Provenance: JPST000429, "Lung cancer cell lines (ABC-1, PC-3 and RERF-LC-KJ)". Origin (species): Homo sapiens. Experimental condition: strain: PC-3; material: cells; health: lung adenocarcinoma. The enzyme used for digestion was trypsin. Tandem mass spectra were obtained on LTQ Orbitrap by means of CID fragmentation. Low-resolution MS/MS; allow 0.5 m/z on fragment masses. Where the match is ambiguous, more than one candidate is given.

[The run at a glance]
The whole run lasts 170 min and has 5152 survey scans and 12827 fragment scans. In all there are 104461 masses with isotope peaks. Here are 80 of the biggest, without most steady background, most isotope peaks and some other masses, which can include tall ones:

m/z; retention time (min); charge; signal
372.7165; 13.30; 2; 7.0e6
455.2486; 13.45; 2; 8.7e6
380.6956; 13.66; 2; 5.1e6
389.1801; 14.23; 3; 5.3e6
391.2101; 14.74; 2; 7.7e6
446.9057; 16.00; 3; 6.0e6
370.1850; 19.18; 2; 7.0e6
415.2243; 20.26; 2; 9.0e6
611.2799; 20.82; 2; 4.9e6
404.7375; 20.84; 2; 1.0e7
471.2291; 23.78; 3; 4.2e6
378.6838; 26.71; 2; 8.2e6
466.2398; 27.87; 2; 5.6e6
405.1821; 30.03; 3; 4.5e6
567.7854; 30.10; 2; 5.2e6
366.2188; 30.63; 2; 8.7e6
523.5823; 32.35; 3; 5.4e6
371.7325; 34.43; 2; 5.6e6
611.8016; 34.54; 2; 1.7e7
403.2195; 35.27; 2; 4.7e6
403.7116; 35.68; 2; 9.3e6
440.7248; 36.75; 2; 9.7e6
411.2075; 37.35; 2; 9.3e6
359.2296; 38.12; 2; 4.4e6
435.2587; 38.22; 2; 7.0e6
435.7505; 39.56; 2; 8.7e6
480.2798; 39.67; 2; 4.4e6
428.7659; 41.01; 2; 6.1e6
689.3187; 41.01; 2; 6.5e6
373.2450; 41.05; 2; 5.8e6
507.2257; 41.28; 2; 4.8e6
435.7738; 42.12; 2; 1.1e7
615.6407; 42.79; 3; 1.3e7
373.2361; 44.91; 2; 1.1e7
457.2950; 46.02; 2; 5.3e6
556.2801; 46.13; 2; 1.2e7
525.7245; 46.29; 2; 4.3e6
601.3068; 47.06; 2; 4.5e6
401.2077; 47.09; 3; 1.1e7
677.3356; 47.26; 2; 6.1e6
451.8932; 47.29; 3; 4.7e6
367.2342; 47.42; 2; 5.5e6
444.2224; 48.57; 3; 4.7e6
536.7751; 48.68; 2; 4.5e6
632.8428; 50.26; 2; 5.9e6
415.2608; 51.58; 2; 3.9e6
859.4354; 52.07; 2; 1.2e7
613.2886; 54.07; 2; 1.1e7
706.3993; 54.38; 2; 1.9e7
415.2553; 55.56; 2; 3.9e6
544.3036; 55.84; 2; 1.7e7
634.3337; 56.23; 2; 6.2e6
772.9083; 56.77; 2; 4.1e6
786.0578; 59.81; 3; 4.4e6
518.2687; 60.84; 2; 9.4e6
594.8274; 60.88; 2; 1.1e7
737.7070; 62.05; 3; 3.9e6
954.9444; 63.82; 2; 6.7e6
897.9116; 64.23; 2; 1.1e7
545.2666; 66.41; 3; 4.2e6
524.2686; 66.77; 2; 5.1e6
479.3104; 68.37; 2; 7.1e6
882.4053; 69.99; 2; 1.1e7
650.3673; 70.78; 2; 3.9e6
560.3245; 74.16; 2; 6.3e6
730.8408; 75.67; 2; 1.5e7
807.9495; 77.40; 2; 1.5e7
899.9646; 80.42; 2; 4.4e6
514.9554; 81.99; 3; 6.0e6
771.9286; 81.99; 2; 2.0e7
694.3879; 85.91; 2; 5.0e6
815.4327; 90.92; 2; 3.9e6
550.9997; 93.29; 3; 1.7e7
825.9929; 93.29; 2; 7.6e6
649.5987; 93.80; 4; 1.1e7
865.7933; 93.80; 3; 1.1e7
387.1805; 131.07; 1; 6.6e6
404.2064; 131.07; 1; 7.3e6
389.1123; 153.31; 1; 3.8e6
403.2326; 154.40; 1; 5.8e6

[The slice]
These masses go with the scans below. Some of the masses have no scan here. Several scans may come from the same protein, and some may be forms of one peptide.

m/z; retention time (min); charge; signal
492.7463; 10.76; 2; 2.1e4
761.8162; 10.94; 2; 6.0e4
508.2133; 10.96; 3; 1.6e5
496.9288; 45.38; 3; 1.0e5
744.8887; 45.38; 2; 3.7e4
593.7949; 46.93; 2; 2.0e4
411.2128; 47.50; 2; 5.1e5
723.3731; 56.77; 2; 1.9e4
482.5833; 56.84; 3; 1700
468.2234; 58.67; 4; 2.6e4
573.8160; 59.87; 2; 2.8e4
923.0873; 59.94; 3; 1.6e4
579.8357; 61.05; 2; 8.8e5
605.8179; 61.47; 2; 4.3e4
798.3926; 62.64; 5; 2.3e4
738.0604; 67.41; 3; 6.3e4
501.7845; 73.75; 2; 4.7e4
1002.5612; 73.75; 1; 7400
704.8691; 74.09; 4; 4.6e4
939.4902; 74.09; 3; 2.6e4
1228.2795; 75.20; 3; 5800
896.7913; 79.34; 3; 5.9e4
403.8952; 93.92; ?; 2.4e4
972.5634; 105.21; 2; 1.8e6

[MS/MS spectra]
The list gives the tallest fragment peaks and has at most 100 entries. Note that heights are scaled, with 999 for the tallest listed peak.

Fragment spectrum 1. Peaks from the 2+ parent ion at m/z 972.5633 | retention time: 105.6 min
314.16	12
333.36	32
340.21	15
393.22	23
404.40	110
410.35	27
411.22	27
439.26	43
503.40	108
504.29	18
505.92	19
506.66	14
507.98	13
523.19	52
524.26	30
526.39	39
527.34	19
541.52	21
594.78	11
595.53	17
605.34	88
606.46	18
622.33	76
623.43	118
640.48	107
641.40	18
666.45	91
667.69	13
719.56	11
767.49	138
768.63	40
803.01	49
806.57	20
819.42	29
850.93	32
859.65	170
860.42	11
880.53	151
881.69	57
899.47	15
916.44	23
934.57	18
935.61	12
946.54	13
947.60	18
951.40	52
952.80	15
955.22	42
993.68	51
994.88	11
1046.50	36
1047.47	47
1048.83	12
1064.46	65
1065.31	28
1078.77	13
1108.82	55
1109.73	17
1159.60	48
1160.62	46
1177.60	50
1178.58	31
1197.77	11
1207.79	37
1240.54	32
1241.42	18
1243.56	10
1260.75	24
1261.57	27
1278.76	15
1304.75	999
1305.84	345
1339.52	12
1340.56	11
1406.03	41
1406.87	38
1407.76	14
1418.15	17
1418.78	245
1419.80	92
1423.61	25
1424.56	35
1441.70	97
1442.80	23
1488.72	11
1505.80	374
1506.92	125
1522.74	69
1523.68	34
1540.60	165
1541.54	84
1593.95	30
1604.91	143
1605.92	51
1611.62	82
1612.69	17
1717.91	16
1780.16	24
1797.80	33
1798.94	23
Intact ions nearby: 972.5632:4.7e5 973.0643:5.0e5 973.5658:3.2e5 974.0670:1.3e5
Fragment ions: y2 +WK = 333.36, y3 +A = 404.40, y4 +V = 503.40, y5 +Y = 666.45, y6 +T = 767.49, y7 +L = 880.53, y8 +I = 993.68, y9 +D = 1108.82, y10 +V = 1207.79, y11 +P = 1304.75, y12 +N = 1418.78, y13 +S = 1505.80, y14 +V = 1604.91, y14(2+) = 803.01, y15(2+) +I = 859.65, b4 = 439.26, b5 +S = 526.39, b6 +N = 640.48, b9 +PVD = 951.40, b11 +IL = 1177.60, b13 +TY = 1441.70, b6-18 = 622.33, b6-17 = 623.43, b8-17 = 819.42, b11-18 = 1159.60, b12-18 = 1260.75, b15-18 = 1593.95, b16-18 = 1780.16, y4 13C = 504.29, b6 13C = 641.40, y6 13C = 768.63, y7 13C = 881.69, y9 13C = 1109.73, b11 13C = 1178.58, y11 13C = 1305.84, y12 13C = 1419.80, b13 13C = 1442.80, y13 13C = 1506.92, y14 13C = 1605.92
Peptide matches:
- LLIVSNPVDILTYVAWK, probability 90%
- LIIVSNPVDILTYVAWK, probability 10%
Protein: L-lactate dehydrogenase A chain (LDHA, P00338) (or a close relative)

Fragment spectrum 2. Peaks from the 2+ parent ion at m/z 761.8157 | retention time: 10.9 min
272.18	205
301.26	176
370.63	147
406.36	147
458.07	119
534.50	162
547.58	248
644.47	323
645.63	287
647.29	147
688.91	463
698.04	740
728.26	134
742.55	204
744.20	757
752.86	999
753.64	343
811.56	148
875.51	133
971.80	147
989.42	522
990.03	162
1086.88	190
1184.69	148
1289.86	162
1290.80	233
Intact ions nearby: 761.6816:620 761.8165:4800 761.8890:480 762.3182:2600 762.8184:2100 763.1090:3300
Fragment ions: y4 = 406.36, y5 +K = 534.50, b2 +RD = 272.18, b5 +EQD = 644.47, b8 +DDD = 989.42, b11 +KGD = 1289.86, b12(2+) +S = 688.91, b6-17 = 742.55, precursor-18(2+) = 752.86
Peptide matches:
- RDEQDDDDKGDSK, probability 99%
Protein: Golgi phosphoprotein 3 (GOLPH3, Q9H4A6)

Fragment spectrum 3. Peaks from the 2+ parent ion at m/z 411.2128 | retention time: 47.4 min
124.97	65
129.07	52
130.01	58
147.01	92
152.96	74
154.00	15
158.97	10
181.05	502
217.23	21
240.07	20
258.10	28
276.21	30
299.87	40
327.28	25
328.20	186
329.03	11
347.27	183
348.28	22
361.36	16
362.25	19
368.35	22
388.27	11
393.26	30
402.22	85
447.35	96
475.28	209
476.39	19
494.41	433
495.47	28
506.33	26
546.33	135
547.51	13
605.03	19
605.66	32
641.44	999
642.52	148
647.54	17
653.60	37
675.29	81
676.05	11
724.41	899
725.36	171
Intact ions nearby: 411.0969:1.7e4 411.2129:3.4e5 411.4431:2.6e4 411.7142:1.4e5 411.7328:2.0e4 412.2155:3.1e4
Fragment ions: y1 +K = 147.01, y2 +E = 276.21, y3 +A = 347.27, y4 +M(+15.99) = 494.41, b3 +AKQ = 328.20, b4 +M(+15.99) = 475.28, b5 +A = 546.33, b6 +E = 675.29, y1-18 = 129.07, y2-18 = 258.10, a4 = 447.35, precursor-18(2+) = 402.22, y4 13C = 495.47, b5 13C = 547.51
Peptide matches:
- AKQM(+15.99)AEK, probability 70%

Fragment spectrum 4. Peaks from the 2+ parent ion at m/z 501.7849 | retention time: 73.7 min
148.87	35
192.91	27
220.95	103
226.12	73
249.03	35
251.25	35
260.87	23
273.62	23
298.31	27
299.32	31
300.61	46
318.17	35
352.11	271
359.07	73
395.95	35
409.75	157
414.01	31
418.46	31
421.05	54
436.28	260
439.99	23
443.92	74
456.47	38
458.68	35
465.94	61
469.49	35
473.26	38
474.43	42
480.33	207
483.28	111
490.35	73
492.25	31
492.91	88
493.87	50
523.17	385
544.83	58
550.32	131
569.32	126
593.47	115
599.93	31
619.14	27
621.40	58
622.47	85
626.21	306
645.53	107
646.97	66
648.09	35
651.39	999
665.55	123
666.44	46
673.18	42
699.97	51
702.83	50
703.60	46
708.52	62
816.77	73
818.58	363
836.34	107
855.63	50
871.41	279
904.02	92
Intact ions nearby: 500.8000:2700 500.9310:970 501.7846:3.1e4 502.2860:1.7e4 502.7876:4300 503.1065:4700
Fragment ions: y3 +GYL = 352.11, y4 +Q = 480.33, y5 +L = 593.47, y7 +PQ = 818.58, b5 = 523.17, b6 +Q = 651.39, b7 +G = 708.52, b8 +Y = 871.41, precursor-18(2+) = 492.91
Peptide matches:
- AIPQLQGYL, probability 99%
Protein: Large ribosomal subunit protein eL6 (RPL6, Q02878)

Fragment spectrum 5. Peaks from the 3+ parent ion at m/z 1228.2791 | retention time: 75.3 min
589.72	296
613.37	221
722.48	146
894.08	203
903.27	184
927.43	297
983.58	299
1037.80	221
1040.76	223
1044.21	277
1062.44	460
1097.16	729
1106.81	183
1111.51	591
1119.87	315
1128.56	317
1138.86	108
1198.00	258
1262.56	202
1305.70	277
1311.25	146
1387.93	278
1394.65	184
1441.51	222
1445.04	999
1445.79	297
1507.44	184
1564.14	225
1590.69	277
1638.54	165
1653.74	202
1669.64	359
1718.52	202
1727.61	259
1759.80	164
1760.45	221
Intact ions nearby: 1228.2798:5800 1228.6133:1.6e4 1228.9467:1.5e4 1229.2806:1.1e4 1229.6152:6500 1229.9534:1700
Fragment ions: y11 = 1062.44, y14 +PVW = 1445.04, y32(3+) = 1138.86, b18(2+) = 983.58, b21(2+) +SSV = 1119.87, b24(2+) +PVW = 1311.25, b34-18(2+) = 1759.80, b21-18(2+) or b21-17(2+) = 1111.51, y27-17(2+) or y27-18(2+) = 1394.65, b30(2+) or y30(2+) = 1590.69
Peptide matches:
- LGVHPLSC[+71.0371]HGWVLGEHGDSSVPVWSGMNVAGVSLK, probability 60%
Protein: L-lactate dehydrogenase A chain (LDHA, P00338), if the peptide is right

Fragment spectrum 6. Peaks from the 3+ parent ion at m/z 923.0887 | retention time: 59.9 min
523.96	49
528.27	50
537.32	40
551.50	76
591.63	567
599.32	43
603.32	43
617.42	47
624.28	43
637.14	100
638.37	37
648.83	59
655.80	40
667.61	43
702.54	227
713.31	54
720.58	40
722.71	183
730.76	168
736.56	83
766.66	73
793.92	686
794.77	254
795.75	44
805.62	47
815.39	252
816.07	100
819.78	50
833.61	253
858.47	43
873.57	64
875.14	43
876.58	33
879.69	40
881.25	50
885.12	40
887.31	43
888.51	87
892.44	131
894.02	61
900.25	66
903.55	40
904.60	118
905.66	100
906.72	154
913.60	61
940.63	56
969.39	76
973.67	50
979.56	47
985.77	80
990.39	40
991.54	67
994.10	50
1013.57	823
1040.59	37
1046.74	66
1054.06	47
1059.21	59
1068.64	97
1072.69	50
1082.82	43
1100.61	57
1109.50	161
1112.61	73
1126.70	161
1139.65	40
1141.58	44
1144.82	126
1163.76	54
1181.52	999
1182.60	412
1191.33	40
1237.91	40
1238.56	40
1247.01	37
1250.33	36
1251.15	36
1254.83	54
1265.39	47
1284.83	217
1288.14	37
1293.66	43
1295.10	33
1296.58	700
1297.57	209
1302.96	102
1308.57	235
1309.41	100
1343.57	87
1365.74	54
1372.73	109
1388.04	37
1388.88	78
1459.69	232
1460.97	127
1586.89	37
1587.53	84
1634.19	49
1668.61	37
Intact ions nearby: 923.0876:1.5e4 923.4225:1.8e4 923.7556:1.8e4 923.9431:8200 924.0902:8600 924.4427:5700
Fragment ions: y8 = 969.39, y10 +PD = 1181.52, y10(2+) = 591.63, y11 +D = 1296.58, y12 +Y = 1459.69, y12(2+) = 730.76, y14(2+) +GL = 815.39, y23(2+) = 1284.83, b13 = 1308.57, b14(2+) +Y = 736.56, b15 +D = 1586.89, b15(2+) = 793.92, b6-17 = 537.32, b9-17 = 892.44, b16-18(2+) = 833.61, y10 13C = 1182.60, y11 13C = 1297.57, b13 13C = 1309.41
Peptide matches:
- AKPEGALQNNDGLYDPDC[+71.0371]DESGLFK, probability 90%
Protein: Epithelial cell adhesion molecule (EPCAM, P16422)

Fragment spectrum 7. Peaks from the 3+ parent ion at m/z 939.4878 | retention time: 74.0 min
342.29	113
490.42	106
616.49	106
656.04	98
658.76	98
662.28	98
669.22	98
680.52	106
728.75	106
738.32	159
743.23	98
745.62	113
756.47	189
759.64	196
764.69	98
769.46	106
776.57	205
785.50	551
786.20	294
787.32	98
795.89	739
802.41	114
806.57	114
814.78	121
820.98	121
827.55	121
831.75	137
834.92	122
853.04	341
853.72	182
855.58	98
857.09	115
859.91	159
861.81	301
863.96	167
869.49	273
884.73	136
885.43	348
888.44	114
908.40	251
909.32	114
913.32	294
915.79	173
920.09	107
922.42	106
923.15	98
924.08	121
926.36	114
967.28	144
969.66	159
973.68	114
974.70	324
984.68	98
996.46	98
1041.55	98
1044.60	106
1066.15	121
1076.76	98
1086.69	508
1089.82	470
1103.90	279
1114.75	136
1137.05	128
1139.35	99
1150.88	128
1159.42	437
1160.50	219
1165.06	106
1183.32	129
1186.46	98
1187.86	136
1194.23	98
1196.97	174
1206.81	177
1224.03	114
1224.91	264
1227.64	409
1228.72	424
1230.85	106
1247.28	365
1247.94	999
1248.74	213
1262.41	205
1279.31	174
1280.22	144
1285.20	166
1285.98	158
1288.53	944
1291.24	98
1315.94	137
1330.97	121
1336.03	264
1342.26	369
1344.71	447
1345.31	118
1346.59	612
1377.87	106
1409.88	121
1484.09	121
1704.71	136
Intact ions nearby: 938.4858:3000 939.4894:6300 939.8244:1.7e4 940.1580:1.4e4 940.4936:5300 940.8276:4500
Fragment ions: y4 = 490.42, y7 +LEE = 861.81, y8 +L = 974.70, y9 +D = 1089.82, y11 +GT = 1247.94, y12 +V = 1346.59, y13(2+) +K = 738.32, y14(2+) +D = 795.89, y15(2+) +D = 853.04, y17(2+) +VE = 967.28, y19(2+) +C[+71.0371]V = 1103.90, y21(2+) +IQ = 1224.03, y22(2+) +Q = 1288.53, y23(2+) +L = 1344.71, b7 = 884.73, b10 +VED = 1227.64, b16(2+) = 922.42, b21(2+) = 1228.72, b22(2+) +I = 1285.20, a3 = 342.29, b13-18(2+) or b20(3+) = 776.57, b6 or b13(2+) = 785.50, b23(2+) or y23-18(2+) = 1336.03, y11 13C = 1248.74
Peptide matches:
- KLQIQC[+71.0371]VVEDDKVGTDLLEEEITK, probability 90%
Protein: Elongation factor 1-delta (EEF1D, P29692)

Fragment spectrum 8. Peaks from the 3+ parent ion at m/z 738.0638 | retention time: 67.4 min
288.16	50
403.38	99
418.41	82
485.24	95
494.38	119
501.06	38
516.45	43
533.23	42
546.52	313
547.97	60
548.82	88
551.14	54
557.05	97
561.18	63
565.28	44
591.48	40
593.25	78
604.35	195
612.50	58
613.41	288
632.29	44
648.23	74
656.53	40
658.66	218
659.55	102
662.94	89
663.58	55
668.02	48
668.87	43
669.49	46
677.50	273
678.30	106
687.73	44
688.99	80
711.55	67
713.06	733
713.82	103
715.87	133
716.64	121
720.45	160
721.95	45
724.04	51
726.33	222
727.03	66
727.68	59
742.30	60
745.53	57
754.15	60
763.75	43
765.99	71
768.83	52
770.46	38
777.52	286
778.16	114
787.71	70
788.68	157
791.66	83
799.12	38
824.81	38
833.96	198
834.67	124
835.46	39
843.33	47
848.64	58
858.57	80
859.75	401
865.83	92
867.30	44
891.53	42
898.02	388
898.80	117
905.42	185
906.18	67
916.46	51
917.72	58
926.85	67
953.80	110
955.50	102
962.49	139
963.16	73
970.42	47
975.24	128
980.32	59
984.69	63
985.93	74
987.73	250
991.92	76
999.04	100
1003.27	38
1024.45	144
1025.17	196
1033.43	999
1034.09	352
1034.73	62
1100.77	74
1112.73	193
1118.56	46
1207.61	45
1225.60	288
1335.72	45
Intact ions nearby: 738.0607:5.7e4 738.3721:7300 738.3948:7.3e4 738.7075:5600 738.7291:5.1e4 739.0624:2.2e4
Fragment ions: y3 +MPR = 403.38, y4 +L = 516.45, y8 = 987.73, y8(2+) = 494.38, y9 +L = 1100.77, y13(2+) = 777.52, b9 = 1112.73, b9(2+) = 557.05, b10 +L = 1225.60, b10(2+) = 613.41, b12(2+) +LT = 720.45, b15(2+) +KEL = 905.42, b15(3+) or b10-18(2+) = 604.35
Peptide matches:
- (-17.03)-QYLRDLPENLLTKELMPR, probability 65%
- EIEELKQELIQAEIQNGVK with an M+1 precursor, probability 15%
Protein: RalA-binding protein 1 (RALBP1, Q15311), if the peptide is right

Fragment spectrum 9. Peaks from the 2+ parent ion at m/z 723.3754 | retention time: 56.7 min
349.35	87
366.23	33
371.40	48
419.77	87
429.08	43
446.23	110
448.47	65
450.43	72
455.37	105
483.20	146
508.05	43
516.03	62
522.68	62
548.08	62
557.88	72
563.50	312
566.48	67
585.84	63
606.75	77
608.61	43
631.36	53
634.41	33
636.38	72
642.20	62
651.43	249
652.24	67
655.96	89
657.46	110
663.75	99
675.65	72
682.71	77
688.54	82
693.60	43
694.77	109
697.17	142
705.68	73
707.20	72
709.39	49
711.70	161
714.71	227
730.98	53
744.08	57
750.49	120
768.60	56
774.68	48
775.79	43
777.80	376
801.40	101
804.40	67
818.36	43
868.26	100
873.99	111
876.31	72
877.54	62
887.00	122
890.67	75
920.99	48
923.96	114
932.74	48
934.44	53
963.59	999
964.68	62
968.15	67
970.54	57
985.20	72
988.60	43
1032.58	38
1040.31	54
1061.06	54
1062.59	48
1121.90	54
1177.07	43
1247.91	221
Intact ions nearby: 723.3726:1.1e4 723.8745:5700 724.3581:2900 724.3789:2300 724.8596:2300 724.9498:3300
Fragment ions: y2 +C[+71.0371]R = 349.35, y3 +T = 450.43, y4 +L = 563.50, y6 +VD = 777.80, y8 +SV = 963.59, y9 +V = 1062.59, y11 +AN = 1247.91, b5 = 483.20, b8 +SVV = 768.60, b4-18 = 366.23, b7-18 = 651.43, b8-18 = 750.49, a5 = 455.37, precursor-18(2+) = 714.71, b7-18 13C = 652.24, y8 13C = 964.68
Peptide matches:
- PTANVSVVDLTC[+71.0371]R, probability 90%
Protein: Glyceraldehyde-3-phosphate dehydrogenase (GAPDH, P04406)

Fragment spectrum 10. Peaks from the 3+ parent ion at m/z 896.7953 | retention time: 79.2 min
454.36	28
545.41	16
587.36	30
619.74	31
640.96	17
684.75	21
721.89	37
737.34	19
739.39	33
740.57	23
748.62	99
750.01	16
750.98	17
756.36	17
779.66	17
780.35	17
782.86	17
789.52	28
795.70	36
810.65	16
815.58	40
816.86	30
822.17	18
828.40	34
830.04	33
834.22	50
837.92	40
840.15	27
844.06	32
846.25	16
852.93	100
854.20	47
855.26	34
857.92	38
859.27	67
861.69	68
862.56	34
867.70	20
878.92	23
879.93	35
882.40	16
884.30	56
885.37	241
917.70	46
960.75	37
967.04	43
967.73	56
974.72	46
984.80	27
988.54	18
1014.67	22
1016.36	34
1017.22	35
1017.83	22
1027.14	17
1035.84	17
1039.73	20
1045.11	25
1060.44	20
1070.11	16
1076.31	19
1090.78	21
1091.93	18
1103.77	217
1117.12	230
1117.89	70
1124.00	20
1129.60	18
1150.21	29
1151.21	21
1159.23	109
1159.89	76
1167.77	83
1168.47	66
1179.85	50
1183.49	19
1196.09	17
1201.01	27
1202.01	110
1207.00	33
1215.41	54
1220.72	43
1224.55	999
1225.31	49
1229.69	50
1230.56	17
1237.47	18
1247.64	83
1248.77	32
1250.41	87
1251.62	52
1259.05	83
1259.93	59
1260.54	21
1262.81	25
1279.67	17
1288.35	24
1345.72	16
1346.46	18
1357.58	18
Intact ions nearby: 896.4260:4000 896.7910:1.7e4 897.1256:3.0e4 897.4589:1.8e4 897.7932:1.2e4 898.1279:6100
Compared with scan 7, this peptide measures about 128.08 Da lighter. Shared peaks include that scan's y7, y8, y11, y14(2+), y15(2+), y19(2+) and y22(2+).
Fragment ions: y6 = 748.62, y7 +L = 861.69, y8 +L = 974.72, y11 +GTD = 1247.64, y14(2+) +DKV = 795.70, y15(2+) +D = 852.93, y16(2+) +E = 917.70, y19(2+) +C[+71.0371]VV = 1103.77, y20(2+) +Q = 1167.77, y21(2+) +I = 1224.55, y22(2+) +Q = 1288.35, b8 = 984.80, y7 13C = 862.56, y11 13C = 1248.77
Peptide matches:
- LQIQC[+71.0371]VVEDDKVGTDLLEEEITK, probability 90%
Protein: Elongation factor 1-delta (EEF1D, P29692)

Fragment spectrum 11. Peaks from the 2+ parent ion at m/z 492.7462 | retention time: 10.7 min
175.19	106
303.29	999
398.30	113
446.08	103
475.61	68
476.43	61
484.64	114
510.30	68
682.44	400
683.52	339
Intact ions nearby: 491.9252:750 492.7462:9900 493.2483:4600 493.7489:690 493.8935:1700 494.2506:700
Fragment ions: y2 +QR = 303.29, y5 +EHL = 682.44, y3-18 = 398.30, b2 or y1 = 175.19, precursor-17(2+) = 484.64
Peptide matches:
- SSQEHLQR, probability 90%
Protein: Unconventional myosin-XVB (MYO15B, Q96JP2)

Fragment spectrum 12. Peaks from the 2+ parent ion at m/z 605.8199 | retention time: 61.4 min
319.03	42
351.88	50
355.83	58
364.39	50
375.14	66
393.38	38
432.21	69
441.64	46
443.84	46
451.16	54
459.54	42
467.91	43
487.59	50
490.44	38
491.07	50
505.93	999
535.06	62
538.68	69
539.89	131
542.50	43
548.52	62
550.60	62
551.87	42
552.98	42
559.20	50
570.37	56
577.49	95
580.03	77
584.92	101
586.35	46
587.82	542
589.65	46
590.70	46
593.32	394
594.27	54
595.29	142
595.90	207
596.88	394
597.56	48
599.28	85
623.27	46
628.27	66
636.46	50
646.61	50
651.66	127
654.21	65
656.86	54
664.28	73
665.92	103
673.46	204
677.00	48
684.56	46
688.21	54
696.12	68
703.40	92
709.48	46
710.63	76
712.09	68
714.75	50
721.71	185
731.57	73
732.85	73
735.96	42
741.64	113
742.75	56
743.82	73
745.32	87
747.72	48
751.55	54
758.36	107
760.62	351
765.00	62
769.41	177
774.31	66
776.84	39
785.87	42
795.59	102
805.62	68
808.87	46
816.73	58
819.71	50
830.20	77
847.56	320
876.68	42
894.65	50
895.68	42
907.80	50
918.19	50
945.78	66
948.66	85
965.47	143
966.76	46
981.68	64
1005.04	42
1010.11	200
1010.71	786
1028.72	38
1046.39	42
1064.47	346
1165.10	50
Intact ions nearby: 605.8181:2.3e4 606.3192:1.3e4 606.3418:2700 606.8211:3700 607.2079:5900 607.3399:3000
Fragment ions: y4 = 432.21, y6 +LQ = 673.46, y7 +S = 760.62, y8 +S = 847.56, y9 +Y = 1010.71, y9(2+) = 505.93, b3 +SLY = 364.39, b4 +S = 451.16, b9 = 965.47, b10 +V = 1064.47, precursor-18(2+) = 596.88
Peptide matches:
- SLYSSLQDAVK, probability 99%
Protein: Annexin A9 (ANXA9, O76027)

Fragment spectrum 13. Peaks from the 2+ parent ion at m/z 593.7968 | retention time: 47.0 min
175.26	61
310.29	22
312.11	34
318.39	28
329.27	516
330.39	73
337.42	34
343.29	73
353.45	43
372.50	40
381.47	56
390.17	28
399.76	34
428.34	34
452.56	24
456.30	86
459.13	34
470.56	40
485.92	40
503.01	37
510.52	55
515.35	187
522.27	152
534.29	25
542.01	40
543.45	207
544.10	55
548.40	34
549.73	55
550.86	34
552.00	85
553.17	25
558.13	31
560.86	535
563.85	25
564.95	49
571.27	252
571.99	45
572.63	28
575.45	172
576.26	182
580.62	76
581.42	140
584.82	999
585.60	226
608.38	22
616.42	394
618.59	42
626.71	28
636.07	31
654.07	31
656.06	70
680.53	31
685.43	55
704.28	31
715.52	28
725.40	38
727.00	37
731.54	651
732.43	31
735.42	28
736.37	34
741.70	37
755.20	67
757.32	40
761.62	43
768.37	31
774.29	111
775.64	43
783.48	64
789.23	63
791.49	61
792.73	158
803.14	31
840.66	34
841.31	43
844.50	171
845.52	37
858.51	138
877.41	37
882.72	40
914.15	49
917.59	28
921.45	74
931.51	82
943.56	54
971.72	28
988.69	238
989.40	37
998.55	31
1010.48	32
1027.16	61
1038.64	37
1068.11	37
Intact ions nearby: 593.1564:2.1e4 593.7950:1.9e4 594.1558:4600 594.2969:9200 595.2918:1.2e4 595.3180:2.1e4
Fragment ions: y1 +R = 175.26, y3 +PG = 329.27, y4 +W = 515.35, y5 +T = 616.42, y6 +D = 731.54, y7 +I = 844.50, y8 +S = 931.51, y9 +G = 988.69, y10(2+) +P = 543.45, b4 = 343.29, b5 +I = 456.30, b6 +D = 571.27, b8 +TW = 858.51, precursor-18(2+) = 584.82, y6 13C = 732.43, y7 13C = 845.52
Peptide matches:
- TPGSIDTWPGR, probability 99%
Protein: Isoform 3 of Uroplakin-3b (UPK3B, Q9BT76-3)

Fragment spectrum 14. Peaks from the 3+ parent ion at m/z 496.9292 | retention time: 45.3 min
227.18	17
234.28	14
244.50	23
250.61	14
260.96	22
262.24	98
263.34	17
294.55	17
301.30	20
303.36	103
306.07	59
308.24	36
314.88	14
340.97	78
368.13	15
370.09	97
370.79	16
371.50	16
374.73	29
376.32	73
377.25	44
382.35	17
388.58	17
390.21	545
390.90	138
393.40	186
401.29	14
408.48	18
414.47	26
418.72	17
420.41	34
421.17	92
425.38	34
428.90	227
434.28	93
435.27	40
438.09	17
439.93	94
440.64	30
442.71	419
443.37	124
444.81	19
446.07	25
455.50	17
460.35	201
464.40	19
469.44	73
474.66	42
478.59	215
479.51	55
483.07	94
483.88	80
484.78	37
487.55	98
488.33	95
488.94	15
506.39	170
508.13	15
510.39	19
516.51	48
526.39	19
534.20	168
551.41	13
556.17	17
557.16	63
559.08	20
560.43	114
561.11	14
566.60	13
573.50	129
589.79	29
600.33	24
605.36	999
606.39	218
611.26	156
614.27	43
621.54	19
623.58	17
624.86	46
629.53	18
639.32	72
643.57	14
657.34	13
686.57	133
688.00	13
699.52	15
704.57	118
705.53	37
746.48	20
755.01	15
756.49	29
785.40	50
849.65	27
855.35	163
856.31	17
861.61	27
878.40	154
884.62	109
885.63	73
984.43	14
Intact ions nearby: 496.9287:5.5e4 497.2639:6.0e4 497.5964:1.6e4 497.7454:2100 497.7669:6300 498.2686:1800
Compared with scan 7, the neutral mass is about 1327.68 Da lighter. Recurring here: scan 7's b7. Shifted by that mass, divided by the ion's charge: scan 7's y17(2+) to 303.36 (y5(2+) here), y19(2+) to 439.93 (y7(2+) here), y21(2+) to 560.43 (y9(2+) here).
Fragment ions: y2 +DK = 262.24, y4 +ED = 506.39, y5 +V = 605.36, y5(2+) = 303.36, y6 +V = 704.57, y7 +C[+71.0371] = 878.40, y7(2+) = 439.93, y9(2+) +IQ = 560.43, b6 = 785.40, b6(2+) = 393.40, b7 +V = 884.62, b7(2+) = 442.71, y5 13C = 606.39, y6 13C = 705.53, b7 13C = 885.63
Peptide matches:
- KLQIQC[+71.0371]VVEDDK, probability 90%
Protein: Elongation factor 1-delta (EEF1D, P29692) (or a close relative)

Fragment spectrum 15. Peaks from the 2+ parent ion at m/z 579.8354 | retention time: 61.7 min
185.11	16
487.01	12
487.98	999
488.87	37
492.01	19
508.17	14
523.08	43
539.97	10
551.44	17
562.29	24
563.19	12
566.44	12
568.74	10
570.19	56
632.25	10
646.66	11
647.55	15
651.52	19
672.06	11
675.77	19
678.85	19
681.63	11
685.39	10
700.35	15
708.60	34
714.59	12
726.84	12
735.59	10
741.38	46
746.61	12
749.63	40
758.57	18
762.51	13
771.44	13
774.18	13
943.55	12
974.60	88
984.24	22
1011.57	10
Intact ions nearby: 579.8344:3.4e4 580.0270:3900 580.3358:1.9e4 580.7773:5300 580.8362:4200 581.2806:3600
Against scan 4, this peptide measures about 156.10 Da heavier. Recurring here: scan 4's b7. Moved by the same mass: scan 4's y5 to 749.63 (y6 here), y7 to 974.60 (y8 here).
Fragment ions: y6 = 749.63, y8 +PQ = 974.60, y8(2+) = 487.98, b7 = 708.60
Peptide matches:
- AIPQLQGYLR, probability 98%
Protein: Large ribosomal subunit protein eL6 (RPL6, Q02878)

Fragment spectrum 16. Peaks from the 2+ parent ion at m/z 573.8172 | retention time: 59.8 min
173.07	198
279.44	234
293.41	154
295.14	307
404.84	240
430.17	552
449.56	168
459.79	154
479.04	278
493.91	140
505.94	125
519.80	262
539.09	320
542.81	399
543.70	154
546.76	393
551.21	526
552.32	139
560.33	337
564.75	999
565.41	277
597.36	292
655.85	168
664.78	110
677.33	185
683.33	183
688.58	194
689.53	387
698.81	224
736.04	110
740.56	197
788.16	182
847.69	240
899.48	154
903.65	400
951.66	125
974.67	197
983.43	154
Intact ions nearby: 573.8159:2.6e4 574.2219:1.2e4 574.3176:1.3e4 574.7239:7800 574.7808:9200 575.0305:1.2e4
Fragment ions: nothing assigned
Peptide matches: no reliable match

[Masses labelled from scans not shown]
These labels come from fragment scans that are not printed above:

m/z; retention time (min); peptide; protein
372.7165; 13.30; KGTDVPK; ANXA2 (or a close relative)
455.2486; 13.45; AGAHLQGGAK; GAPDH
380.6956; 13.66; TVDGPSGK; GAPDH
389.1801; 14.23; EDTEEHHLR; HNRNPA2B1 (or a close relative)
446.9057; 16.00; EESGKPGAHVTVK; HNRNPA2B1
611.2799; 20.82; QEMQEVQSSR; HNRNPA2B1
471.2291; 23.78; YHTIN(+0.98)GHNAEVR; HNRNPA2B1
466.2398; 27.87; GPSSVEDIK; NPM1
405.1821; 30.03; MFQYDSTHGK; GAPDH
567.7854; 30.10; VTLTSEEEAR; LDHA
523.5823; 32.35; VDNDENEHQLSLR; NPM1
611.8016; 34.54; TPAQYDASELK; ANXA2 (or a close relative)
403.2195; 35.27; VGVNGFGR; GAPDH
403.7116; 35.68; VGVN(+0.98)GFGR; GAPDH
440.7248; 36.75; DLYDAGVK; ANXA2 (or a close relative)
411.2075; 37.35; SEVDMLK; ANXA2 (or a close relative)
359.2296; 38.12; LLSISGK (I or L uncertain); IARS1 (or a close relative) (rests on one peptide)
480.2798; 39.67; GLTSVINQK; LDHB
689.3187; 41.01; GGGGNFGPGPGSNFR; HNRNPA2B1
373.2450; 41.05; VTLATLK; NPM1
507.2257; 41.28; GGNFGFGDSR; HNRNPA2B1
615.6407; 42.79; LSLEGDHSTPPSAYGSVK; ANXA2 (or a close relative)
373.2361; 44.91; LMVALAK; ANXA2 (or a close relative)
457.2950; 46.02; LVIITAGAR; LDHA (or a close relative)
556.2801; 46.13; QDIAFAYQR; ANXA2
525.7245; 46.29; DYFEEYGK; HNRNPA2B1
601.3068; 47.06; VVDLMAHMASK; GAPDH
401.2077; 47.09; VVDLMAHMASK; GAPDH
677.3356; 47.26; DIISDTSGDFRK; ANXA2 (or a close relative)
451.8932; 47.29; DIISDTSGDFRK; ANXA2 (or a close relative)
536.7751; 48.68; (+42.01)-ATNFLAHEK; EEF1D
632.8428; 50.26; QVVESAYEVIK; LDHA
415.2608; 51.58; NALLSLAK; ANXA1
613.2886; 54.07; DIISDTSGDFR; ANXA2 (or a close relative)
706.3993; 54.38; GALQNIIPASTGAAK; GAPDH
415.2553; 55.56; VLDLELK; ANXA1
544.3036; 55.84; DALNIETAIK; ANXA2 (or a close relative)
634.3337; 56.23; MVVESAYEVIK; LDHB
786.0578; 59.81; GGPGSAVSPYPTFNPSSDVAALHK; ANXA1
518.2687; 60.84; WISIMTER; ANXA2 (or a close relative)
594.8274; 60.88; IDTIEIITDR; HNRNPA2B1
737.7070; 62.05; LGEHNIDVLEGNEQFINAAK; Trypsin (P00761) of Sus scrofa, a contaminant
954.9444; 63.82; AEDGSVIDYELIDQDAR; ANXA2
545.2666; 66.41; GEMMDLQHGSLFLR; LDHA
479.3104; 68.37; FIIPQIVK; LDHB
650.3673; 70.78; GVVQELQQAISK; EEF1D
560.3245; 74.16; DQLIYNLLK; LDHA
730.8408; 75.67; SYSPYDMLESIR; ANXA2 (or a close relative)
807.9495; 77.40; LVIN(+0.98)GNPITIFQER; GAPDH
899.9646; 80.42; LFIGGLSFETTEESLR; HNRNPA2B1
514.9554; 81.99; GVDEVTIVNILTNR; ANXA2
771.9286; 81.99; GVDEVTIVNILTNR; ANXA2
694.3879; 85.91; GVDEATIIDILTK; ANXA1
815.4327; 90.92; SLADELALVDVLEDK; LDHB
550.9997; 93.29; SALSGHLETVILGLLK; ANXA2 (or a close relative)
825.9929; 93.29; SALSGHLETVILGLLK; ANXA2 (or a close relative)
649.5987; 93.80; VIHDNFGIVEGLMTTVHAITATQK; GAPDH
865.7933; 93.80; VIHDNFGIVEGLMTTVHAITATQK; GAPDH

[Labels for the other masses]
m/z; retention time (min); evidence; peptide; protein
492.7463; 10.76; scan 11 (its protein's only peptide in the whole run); SSQEHLQR; MYO15B (rests on one peptide)
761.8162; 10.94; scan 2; RDEQDDDDKGDSK; GOLPH3
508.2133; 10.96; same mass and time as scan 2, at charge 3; RDEQDDDDKGDSK; GOLPH3
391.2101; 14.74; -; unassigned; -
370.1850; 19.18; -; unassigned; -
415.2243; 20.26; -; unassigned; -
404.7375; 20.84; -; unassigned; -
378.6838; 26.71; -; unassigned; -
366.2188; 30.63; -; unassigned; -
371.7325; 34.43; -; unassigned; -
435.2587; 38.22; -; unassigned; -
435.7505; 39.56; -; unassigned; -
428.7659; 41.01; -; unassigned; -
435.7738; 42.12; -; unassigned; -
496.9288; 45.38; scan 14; KLQIQC[+71.0371]VVEDDK; EEF1D (or a close relative)
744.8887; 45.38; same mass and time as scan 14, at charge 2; KLQIQC[+71.0371]VVEDDK; EEF1D (or a close relative)
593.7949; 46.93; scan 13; TPGSIDTWPGR; UPK3B
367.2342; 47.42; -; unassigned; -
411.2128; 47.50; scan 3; AKQM(+15.99)AEK (uncertain); -
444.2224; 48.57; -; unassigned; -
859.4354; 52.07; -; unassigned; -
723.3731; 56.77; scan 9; PTANVSVVDLTC[+71.0371]R; GAPDH
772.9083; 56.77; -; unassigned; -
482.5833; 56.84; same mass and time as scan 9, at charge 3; PTANVSVVDLTC[+71.0371]R; GAPDH
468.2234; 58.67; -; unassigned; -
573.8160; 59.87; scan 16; unassigned; -
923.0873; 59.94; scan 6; AKPEGALQNNDGLYDPDC[+71.0371]DESGLFK; EPCAM
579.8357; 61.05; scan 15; AIPQLQGYLR; RPL6
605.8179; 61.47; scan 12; SLYSSLQDAVK; ANXA9
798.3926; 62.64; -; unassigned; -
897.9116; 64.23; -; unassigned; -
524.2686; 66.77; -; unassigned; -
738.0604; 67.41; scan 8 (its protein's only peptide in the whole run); (-17.03)-QYLRDLPENLLTKELMPR (uncertain); RALBP1, if the peptide is right (rests on one peptide)
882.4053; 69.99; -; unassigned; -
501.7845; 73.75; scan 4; AIPQLQGYL; RPL6
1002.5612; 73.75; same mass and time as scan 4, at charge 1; AIPQLQGYL; RPL6
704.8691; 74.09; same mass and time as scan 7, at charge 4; KLQIQC[+71.0371]VVEDDKVGTDLLEEEITK; EEF1D
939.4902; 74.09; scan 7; KLQIQC[+71.0371]VVEDDKVGTDLLEEEITK; EEF1D
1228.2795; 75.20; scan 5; LGVHPLSC[+71.0371]HGWVLGEHGDSSVPVWSGMNVAGVSLK (uncertain); LDHA, if the peptide is right
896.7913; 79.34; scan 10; LQIQC[+71.0371]VVEDDKVGTDLLEEEITK; EEF1D
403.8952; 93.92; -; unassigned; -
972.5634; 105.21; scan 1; LLIVSNPVDILTYVAWK; LDHA (or a close relative)
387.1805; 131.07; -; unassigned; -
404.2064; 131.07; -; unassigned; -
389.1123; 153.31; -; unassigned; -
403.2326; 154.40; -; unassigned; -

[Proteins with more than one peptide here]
- Scans 4 and 15: 2 peptides of Large ribosomal subunit protein eL6 (RPL6, Q02878). These scans cover residues 263-272 of its 288 residues.
- Scans 7, 10 and 14: 3 peptides of Elongation factor 1-delta (EEF1D, P29692). These scans cover residues 242-265 of its 281 residues. 1 of the peptides could also come from a close relative.